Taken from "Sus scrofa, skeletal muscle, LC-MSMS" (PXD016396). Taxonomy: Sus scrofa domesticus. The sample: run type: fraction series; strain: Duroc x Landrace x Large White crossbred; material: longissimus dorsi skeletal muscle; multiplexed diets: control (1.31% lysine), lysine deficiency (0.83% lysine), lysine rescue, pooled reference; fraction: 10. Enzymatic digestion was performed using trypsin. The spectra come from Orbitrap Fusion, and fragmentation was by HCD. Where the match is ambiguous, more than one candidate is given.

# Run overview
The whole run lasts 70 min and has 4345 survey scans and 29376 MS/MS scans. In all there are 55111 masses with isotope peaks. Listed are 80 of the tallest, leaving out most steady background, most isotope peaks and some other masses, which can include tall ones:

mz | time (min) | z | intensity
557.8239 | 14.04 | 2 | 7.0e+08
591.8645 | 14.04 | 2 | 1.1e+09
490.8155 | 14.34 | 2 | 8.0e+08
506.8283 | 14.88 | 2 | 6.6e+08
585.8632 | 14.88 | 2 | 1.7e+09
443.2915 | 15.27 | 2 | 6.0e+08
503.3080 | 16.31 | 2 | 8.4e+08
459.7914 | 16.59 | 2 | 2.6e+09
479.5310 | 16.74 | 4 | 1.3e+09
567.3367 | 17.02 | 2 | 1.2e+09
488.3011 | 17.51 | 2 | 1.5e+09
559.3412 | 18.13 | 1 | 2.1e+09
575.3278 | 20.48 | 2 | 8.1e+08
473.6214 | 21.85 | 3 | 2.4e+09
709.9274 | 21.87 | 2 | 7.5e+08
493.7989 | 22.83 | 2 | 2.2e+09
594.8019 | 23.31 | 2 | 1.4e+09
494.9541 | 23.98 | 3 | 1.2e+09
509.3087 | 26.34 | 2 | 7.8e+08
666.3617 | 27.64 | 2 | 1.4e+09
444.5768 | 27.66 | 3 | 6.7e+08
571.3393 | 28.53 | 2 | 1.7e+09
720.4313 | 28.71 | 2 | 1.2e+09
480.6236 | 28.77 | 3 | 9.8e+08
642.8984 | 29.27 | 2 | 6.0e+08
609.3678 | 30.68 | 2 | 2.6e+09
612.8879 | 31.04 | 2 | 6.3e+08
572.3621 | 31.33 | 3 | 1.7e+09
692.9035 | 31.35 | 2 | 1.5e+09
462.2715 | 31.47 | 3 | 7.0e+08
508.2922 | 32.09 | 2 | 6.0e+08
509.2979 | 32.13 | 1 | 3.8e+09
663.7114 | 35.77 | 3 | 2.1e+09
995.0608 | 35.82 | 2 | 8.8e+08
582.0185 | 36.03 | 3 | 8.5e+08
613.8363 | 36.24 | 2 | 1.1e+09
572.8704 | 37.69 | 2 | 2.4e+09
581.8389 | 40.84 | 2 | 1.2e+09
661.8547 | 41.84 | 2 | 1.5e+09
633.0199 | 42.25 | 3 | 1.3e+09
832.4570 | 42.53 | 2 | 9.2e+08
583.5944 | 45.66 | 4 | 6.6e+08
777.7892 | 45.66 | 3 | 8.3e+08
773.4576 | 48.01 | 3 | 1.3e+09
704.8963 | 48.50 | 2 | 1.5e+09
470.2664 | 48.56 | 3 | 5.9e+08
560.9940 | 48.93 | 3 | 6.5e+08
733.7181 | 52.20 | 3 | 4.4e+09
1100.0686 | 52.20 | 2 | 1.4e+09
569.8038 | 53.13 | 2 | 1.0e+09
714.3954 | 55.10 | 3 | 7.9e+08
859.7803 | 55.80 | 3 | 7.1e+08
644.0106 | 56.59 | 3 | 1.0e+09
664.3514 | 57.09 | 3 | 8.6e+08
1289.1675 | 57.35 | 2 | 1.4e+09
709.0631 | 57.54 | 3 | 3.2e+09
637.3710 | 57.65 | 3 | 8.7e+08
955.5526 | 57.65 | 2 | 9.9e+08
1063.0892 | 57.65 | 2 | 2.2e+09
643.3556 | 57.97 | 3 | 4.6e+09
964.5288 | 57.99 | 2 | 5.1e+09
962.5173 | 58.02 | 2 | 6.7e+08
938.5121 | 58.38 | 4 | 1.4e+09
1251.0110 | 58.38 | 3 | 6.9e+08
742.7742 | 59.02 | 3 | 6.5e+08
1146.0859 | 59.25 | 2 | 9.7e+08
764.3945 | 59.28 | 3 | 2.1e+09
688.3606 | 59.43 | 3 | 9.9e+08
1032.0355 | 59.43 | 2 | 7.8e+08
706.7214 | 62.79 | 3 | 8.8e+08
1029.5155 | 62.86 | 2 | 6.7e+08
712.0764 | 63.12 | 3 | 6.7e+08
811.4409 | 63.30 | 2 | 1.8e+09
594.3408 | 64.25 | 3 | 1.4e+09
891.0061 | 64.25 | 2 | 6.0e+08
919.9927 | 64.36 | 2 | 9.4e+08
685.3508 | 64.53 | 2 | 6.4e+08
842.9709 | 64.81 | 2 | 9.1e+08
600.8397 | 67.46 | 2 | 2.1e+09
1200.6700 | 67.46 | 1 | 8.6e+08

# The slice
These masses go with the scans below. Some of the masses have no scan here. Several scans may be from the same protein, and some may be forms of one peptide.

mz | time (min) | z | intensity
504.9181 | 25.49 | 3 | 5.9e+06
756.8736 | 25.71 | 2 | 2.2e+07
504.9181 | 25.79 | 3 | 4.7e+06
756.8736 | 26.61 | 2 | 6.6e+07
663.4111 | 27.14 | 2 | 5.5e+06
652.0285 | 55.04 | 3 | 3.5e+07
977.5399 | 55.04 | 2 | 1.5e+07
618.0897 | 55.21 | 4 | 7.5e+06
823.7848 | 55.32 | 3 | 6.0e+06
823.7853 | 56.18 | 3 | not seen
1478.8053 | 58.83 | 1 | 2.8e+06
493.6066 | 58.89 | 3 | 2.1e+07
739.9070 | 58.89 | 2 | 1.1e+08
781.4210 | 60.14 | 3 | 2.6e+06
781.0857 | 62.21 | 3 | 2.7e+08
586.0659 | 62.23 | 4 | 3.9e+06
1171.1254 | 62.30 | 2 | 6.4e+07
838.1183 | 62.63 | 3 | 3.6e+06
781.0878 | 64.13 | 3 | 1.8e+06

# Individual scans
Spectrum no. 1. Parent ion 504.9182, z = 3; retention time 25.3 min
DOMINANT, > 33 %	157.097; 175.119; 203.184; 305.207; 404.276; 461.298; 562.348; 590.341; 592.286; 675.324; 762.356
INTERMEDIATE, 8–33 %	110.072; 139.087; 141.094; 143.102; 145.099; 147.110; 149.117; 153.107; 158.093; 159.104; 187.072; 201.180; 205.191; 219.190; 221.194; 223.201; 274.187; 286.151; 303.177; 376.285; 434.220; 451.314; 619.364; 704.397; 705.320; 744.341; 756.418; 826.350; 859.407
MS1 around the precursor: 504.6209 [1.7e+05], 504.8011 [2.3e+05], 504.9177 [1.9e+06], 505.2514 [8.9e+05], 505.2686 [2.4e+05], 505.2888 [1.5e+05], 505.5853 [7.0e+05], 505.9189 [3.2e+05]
Rank 1: (itraq8)-VGEPSM(ox)SAMQR, very high, 99%
Source protein: Actinin alpha 3 (ACTN3, A0A5G2QU26)
Peak identities:
b3 590.34
b1 404.28
b2 461.30
y5 592.29
y1 175.12
y7-64 762.36
y6-64 675.32
a3 562.35
y8-64 859.41
y3 434.22
y7 826.35
y2-17 286.15
a1 376.29
int GE 187.07
y2 303.18
b5-18 756.42
y1-17 158.09

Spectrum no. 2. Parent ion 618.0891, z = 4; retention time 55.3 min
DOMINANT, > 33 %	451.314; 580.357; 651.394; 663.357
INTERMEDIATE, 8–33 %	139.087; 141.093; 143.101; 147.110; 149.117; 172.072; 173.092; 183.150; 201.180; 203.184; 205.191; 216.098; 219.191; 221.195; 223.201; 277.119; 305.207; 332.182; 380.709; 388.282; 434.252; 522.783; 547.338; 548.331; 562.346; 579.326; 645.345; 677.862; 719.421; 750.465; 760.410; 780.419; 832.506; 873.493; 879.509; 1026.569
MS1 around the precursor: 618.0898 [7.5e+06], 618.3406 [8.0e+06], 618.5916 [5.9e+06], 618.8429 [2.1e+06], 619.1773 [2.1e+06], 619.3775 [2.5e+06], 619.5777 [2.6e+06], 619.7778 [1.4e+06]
Rank 1: K(itraq8)DDPIGNLNTAFEVAEK(itraq8), moderate, 65%; or (itraq8)-KDDPIGNLNTAFEVAEK(itraq8), very low, 35%
Source protein: Actinin alpha 3 (ACTN3, A0A5G2QU26)
Peak identities, taking the likeliest candidate:
b3 663.36
y1 451.31
y3 651.39
y2 580.36
b2 548.33
y4 750.47
int FE 277.12
b8^2+ 579.33
b4^2+ 380.71
y2-18 562.35
b3^2+ 332.18
int NT 216.10
b7^2+ 522.78
b5 873.49
int GN 172.07
b3-18 645.35
y5 879.51
b10-18^2+ 677.86
b4 760.41
y6 1026.57
int TA 173.09

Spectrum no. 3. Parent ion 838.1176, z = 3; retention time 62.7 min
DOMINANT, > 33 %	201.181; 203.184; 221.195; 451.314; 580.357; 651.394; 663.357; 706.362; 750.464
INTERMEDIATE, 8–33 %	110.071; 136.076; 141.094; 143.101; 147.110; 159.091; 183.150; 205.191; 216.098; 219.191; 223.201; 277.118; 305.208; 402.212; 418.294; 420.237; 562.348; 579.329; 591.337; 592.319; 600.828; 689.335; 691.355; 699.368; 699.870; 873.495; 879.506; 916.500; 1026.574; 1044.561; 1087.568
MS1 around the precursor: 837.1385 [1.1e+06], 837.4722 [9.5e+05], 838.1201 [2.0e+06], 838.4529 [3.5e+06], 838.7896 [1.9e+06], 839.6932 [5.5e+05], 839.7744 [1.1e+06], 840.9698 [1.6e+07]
Rank 1: (itraq8)-KDDPVTNLNNAFEVAEK(itraq8), low, 50%; or K(itraq8)DDPVTNLNNAFEVAEK(itraq8), low, 40%
Source protein: a variant or close relative of Actinin alpha 3 (ACTN3, A0A5G2QU26)
Peak identities, taking the likeliest candidate:
y1 451.31
y3 651.39
y2 580.36
b3 663.36
y4 750.46
y14-18^2+ 916.50
y6 1026.57
y5 879.51
b10-18^2+ iso1 699.87
b10-18^2+ 699.37
y2-18 562.35

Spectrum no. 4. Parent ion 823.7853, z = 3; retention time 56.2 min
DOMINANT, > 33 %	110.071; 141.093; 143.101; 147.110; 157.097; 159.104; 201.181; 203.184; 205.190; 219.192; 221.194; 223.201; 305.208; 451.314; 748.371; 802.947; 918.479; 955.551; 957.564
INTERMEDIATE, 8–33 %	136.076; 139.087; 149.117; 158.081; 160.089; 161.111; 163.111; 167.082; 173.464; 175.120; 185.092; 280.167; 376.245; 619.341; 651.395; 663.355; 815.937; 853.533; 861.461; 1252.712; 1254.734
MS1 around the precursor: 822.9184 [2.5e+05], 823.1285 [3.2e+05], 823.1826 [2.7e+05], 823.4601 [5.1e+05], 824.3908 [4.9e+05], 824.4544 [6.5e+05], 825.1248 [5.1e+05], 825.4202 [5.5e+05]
Rank 1: no confident match

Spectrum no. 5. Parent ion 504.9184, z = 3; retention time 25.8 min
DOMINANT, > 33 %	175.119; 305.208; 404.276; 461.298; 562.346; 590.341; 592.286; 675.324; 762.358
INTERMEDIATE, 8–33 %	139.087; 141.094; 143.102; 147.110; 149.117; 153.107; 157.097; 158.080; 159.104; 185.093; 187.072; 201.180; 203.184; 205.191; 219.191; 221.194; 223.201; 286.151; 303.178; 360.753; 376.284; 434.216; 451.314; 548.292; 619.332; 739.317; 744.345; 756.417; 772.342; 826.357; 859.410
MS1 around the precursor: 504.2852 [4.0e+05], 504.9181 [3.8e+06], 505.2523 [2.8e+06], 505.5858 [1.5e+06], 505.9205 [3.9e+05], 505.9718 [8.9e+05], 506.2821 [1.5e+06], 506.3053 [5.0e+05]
Same precursor as scan 1 and at about the same time. Shared peaks include scan 1's b1, b2, b3, y1, y2, y3, y5 and y7.
Rank 1: (itraq8)-VGEPSM(ox)SAMQR, very high, 99%
Source protein: Actinin alpha 3 (ACTN3, A0A5G2QU26)
Peak identities:
b3 590.34
b1 404.28
b2 461.30
y5 592.29
y7-64 762.36
y1 175.12
y6-64 675.32
a3 562.35
int PS-28 157.10
y3 434.22
y8-64 859.41
y2-17 286.15
y7 826.36
a1 376.28
int PS 185.09
b5-18 756.42
y2 303.18
int GE 187.07
y6 739.32

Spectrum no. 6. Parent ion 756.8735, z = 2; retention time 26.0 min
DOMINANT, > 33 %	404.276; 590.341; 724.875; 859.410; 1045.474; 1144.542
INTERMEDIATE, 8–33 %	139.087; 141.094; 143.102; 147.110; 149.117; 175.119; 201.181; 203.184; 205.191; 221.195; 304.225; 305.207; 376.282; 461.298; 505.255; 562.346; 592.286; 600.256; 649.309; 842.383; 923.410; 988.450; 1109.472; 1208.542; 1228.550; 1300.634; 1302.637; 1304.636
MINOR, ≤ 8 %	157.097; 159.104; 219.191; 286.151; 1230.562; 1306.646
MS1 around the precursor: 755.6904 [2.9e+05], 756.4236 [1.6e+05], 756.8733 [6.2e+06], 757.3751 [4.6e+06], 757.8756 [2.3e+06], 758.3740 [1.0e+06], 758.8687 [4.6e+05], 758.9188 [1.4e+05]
The same neutral mass as scan 1, at another charge. The peaks in common include that scan's b1, b2, b3, y1 and y5.
Rank 1: (itraq8)-VGEPSM(ox)SAMQR, very high, 98%
Source protein: Actinin alpha 3 (ACTN3, A0A5G2QU26)
Peak identities:
y8-64 859.41
y10-64 1045.47
parent-64^2+ 724.88
b1 404.28
b3 590.34
y1 175.12
b2 461.30
a1 376.28
a3 562.35
y10 1109.47
y8 923.41
y4 505.26
y5 592.29
y9-64 988.45
y2-17 286.15

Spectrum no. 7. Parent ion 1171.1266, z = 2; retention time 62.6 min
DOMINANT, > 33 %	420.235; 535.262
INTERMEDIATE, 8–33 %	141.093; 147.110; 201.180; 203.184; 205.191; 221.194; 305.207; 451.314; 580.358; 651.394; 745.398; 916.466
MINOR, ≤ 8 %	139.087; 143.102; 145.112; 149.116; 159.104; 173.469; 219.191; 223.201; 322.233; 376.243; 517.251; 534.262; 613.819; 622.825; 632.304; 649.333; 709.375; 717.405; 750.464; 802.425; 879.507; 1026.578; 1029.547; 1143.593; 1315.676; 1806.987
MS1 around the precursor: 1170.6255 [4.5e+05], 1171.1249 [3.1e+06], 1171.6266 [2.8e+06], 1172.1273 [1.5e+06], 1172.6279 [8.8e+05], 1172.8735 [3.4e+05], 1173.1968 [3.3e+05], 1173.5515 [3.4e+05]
Rank 1: (itraq8)-DDPIGNLNTAFEVAEK(itraq8), very high, 99%
Source protein: Actinin alpha 3 (ACTN3, A0A5G2QU26)
Peak identities:
b2 535.26
b1 420.24
y1 451.31
b6 916.47
y3 651.39
b4 745.40
y2 580.36
y4 750.46
a4 717.41
b7 1029.55
b8 1143.59
b2-18 517.25
y6 1026.58
b5 802.43
y5 879.51
b10 1315.68
y14 1806.99

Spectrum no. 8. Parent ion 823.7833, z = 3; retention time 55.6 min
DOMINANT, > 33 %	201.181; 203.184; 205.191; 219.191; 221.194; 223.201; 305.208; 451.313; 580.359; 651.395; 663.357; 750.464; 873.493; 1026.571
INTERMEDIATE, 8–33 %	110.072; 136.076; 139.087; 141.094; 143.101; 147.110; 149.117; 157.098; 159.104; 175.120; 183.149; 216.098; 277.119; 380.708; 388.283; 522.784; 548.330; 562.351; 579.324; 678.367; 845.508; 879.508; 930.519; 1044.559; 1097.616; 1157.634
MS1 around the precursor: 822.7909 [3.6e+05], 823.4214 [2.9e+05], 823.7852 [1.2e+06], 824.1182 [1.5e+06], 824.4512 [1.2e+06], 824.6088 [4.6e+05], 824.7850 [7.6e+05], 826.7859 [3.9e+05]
Against scan 7, this peptide measures about 128.09 Da heavier. The peaks in common include that scan's y1, y2, y3, y4, y5 and y6. Moved by the same mass: scan 7's b1 to 548.33 (b2 here), b2 to 663.36 (b3 here), b4 to 873.49 (b5 here), b5 to 930.52 (b6 here), b6 to 1044.56 (b7 here).
Rank 1: K(itraq8)DDPIGNLNTAFEVAEK(itraq8), high, 95%
Source protein: Actinin alpha 3 (ACTN3, A0A5G2QU26)
Peak identities:
b3 663.36
y1 451.31
y3 651.40
y2 580.36
y4 750.46
y6 1026.57
b5 873.49
b8^2+ 579.32
b7 1044.56
y5 879.51
b2 548.33
b7^2+ 522.78
int FE 277.12
int NT 216.10
b6 930.52
b8 1157.63
y7 1097.62
y2-18 562.35
b4^2+ 380.71

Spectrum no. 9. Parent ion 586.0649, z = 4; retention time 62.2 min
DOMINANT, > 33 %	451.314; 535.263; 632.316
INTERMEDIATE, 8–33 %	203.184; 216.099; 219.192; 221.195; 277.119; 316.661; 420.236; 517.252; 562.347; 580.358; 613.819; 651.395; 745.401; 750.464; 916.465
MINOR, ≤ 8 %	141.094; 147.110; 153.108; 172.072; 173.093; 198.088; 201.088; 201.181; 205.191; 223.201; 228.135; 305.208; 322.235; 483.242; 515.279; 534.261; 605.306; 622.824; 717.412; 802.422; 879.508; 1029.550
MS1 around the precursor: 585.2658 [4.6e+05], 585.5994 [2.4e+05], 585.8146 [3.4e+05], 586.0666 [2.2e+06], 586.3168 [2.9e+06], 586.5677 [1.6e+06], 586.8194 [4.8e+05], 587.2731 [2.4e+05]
The same neutral mass as scan 7, at another charge and at about the same time. Recurring here: scan 7's b5, b6, b7, y1, y2, y3, y4 and y5.
Rank 1: (itraq8)-DDPIGNLNTAFEVAEK(itraq8), very high, 99%
Source protein: Actinin alpha 3 (ACTN3, A0A5G2QU26)
Peak identities:
b2 535.26
y1 451.31
b3 632.32
y3 651.40
y2 580.36
b1 420.24
b6 916.47
b4 745.40
int NT 216.10
b2-18 517.25
int FE 277.12
y2-18 562.35
y4 750.46
b5 802.42
int GN 172.07
int TA 173.09
int NT-18 198.09
b7 1029.55
int NL 228.14
int AE 201.09
y5 879.51

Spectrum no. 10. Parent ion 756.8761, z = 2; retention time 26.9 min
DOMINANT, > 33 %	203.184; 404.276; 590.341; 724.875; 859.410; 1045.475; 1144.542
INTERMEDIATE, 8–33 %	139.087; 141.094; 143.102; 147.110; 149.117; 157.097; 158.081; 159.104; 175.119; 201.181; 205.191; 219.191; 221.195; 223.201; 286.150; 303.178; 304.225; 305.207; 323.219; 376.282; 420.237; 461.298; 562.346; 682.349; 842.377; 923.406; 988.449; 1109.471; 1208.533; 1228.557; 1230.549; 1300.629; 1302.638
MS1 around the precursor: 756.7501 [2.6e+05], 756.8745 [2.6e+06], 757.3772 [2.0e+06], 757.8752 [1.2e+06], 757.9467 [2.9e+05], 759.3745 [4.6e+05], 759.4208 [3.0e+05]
The same neutral mass as scan 5, at another charge. A modification may sit on another residue here, which would move the fragments between the two sites. The peaks in common include that scan's b1, b2, b3, y1 and y2.
Rank 1: (itraq8)-VGEPSMSAM(ox)QR, low, 50%; or (itraq8)-VGEPSM(ox)SAMQR, low, 45%
Source protein: Actinin alpha 3 (ACTN3, A0A5G2QU26)
Peak identities, taking the likeliest candidate:
y10-64 1045.48
y8-64 859.41
b1 404.28
parent-64^2+ 724.88
b3 590.34
y1 175.12
b2 461.30
a1 376.28
y8 923.41
a3 562.35
y10 1109.47
y9-64 988.45
y2 303.18
y2-17 286.15

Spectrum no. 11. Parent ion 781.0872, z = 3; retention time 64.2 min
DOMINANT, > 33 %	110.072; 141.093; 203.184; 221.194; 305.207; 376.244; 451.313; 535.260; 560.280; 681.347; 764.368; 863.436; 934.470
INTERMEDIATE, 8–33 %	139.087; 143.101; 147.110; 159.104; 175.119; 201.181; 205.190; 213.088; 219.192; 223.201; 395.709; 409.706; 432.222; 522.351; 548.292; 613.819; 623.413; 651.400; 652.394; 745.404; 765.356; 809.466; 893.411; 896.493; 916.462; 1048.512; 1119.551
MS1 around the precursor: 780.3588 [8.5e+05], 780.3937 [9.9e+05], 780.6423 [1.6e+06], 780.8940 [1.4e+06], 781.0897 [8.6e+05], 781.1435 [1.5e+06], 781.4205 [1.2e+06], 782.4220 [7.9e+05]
Same neutral mass as scan 7, in a different charge state, but 2 min later. Shared peaks include scan 7's b2, b4, b6, y1 and y3.
Rank 1: (itraq8)-DDPIGNLNTAFEVAEK(itraq8), high, 90%
Source protein: Actinin alpha 3 (ACTN3, A0A5G2QU26)
Peak identities:
y1 451.31
b2 535.26
b6 916.46
y3 651.40
b4 745.40
Probable second peptide in the scan: (itraq8)-AEGSDVANAVLDGADC(cam)IM(ox)LSGETAK(itraq8) (4+), giving y2 522.35, b5 764.37, y5 809.47, b6 863.44, y6 896.49, b7 934.47, b8 1048.51, b9 1119.55

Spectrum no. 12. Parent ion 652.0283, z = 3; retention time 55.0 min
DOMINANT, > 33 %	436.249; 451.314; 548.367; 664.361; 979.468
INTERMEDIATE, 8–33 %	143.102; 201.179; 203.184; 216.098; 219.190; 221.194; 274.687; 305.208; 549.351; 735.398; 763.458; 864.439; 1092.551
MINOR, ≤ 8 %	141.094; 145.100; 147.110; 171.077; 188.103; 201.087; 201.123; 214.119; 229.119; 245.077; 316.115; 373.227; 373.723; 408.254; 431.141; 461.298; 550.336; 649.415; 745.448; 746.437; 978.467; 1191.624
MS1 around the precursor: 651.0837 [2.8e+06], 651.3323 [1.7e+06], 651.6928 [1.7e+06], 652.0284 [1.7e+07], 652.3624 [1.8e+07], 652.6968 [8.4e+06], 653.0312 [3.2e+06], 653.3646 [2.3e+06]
Rank 1: (itraq8)-MLDAEDIVNTPK(itraq8), very high, 99%
Source protein: Actinin alpha 3 (ACTN3, A0A5G2QU26)
Peak identities:
b6 979.47
y2 548.37
b3 664.36
b1 436.25
y1 451.31
y2^2+ 274.69
b4 735.40
b7 1092.55
b5 864.44
y4 763.46
int NT 216.10
int DAE 316.12
y4-17 746.44
y4-18 745.45
int VN 214.12
y3 649.42
int LD-28 201.12
y4-18^2+ 373.23
int ED 245.08
a1 408.25
int NT-28 188.10
int DAED 431.14
int LD 229.12
int AE 201.09
y4-17^2+ 373.72
b8 1191.62

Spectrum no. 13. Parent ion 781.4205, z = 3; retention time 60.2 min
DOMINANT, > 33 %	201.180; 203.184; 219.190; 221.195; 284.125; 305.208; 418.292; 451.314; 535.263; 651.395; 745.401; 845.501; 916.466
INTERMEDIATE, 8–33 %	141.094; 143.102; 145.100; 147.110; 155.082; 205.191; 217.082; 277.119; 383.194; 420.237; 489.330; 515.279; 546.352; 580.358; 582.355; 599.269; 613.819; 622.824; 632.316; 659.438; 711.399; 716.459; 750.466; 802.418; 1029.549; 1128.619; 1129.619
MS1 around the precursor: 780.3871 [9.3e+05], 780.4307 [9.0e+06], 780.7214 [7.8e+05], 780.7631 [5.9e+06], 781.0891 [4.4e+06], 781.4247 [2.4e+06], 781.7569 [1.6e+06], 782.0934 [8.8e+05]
Rank 1: (itraq8)-DDPIGNLNTAFEVAEK(itraq8) with an M+1 precursor, very high, 99%
Source protein: Actinin alpha 3 (ACTN3, A0A5G2QU26)
Peak identities:
y1 451.31
b2 535.26
y3 651.40
b6 916.47
b4 745.40
y2 580.36
y4 750.47
b7 1029.55
b1 420.24
b3 632.32
int DPIG 383.19
b5 802.42

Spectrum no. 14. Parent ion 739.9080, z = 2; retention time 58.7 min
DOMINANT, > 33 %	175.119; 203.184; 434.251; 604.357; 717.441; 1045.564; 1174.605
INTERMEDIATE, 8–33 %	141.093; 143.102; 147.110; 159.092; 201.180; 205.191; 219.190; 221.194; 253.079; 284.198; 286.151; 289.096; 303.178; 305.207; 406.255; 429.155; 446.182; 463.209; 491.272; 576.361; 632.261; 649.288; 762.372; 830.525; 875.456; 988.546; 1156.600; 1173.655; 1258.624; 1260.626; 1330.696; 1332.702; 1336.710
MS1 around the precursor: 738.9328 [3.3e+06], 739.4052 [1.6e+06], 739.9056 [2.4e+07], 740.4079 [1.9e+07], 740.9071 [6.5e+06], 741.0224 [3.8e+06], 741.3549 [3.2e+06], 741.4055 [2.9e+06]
Rank 1: (itraq8)-EGLLLWC(cam)QR, very high, 99%
Source protein: Actinin alpha 3 (ACTN3, A0A5G2QU26)
Peak identities:
y8 1045.56
b1 434.25
y1 175.12
b4 717.44
b3 604.36
b2 491.27
b5 830.53
y4 649.29
y5 762.37
y6 875.46
y3-17 446.18
imm. W 159.09
a3 576.36
y3 463.21
y2-17 286.15
y4-17 632.26
y2 303.18
y7 988.55
int C(cam)Q 289.10
int GLL 284.20
a1 406.26

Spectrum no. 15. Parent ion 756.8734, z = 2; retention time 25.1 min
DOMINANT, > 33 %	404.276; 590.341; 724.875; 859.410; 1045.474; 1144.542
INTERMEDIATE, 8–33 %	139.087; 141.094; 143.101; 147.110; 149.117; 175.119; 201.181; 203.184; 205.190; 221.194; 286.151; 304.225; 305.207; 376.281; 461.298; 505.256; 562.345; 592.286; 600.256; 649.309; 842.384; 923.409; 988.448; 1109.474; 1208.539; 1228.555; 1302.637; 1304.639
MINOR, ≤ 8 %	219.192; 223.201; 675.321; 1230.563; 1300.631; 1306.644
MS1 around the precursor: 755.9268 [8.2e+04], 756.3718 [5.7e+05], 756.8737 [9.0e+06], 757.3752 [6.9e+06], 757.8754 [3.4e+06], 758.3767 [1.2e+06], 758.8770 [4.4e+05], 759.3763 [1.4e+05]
Same precursor as scan 6. Recurring here: scan 6's b1, b2, b3, y1, y4, y5, y8 and y10.
Rank 1: (itraq8)-VGEPSM(ox)SAMQR, very high, 98%
Source protein: Actinin alpha 3 (ACTN3, A0A5G2QU26)
Peak identities:
y8-64 859.41
y10-64 1045.47
parent-64^2+ 724.88
b1 404.28
b3 590.34
y1 175.12
a1 376.28
b2 461.30
a3 562.35
y10 1109.47
y8 923.41
y5 592.29
y4 505.26
y2-17 286.15
y9-64 988.45
y6-64 675.32

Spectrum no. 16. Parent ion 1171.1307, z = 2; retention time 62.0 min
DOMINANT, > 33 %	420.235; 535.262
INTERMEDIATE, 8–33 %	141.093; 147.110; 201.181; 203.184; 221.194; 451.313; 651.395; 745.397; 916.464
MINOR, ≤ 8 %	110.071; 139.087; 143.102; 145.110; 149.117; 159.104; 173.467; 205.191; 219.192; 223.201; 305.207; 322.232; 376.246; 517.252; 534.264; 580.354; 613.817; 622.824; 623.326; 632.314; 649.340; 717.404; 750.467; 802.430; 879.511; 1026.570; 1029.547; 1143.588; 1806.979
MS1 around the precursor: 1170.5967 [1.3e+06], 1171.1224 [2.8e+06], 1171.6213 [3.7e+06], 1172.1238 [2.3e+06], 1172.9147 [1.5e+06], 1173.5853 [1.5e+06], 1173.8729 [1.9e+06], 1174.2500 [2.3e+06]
Same neutral mass as scan 11, in a different charge state, but 2 min earlier. Shared peaks include that scan's b2, b4, b6, y1 and y3.
Rank 1: (itraq8)-DDPIGNLNTAFEVAEK(itraq8), very high, 99%
Source protein: Actinin alpha 3 (ACTN3, A0A5G2QU26)
Peak identities:
b2 535.26
b1 420.24
y1 451.31
y3 651.40
b6 916.46
b4 745.40
y2 580.35
b3 632.31
y4 750.47
b7 1029.55
a4 717.40
y6 1026.57
b2-18 517.25
b8 1143.59
b5 802.43
y5 879.51
y14 1806.98

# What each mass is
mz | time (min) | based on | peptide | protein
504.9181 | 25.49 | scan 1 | (itraq8)-VGEPSM(ox)SAMQR | ACTN3
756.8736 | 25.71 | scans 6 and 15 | (itraq8)-VGEPSM(ox)SAMQR | ACTN3
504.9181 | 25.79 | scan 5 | (itraq8)-VGEPSM(ox)SAMQR | ACTN3
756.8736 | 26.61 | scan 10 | (itraq8)-VGEPSMSAM(ox)QR (site uncertain) | ACTN3
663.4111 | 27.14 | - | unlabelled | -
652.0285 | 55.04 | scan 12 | (itraq8)-MLDAEDIVNTPK(itraq8) | ACTN3
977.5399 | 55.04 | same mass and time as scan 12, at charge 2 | (itraq8)-MLDAEDIVNTPK(itraq8) | ACTN3
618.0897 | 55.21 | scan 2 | K(itraq8)DDPIGNLNTAFEVAEK(itraq8) (site uncertain) | ACTN3
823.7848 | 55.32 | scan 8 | K(itraq8)DDPIGNLNTAFEVAEK(itraq8) | ACTN3
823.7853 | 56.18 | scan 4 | unlabelled | -
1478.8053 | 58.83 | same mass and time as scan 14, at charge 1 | (itraq8)-EGLLLWC(cam)QR | ACTN3
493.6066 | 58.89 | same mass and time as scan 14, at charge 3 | (itraq8)-EGLLLWC(cam)QR | ACTN3
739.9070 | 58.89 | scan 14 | (itraq8)-EGLLLWC(cam)QR | ACTN3
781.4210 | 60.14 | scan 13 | (itraq8)-DDPIGNLNTAFEVAEK(itraq8) with an M+1 precursor | ACTN3
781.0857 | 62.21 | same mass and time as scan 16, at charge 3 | (itraq8)-DDPIGNLNTAFEVAEK(itraq8) | ACTN3
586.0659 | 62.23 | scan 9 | (itraq8)-DDPIGNLNTAFEVAEK(itraq8) | ACTN3
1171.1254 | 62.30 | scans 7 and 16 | (itraq8)-DDPIGNLNTAFEVAEK(itraq8) | ACTN3
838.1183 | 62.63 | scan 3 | (itraq8)-KDDPVTNLNNAFEVAEK(itraq8) (site uncertain) | a variant or close relative of ACTN3
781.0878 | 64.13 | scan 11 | (itraq8)-DDPIGNLNTAFEVAEK(itraq8) | ACTN3

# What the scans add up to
- Scans 1, 2, 3, 5, 6, 7, 8, 9, 10, 11, 12, 13, 14, 15 and 16: 6 peptides of Actinin alpha 3 (ACTN3, A0A5G2QU26) or of its close relatives.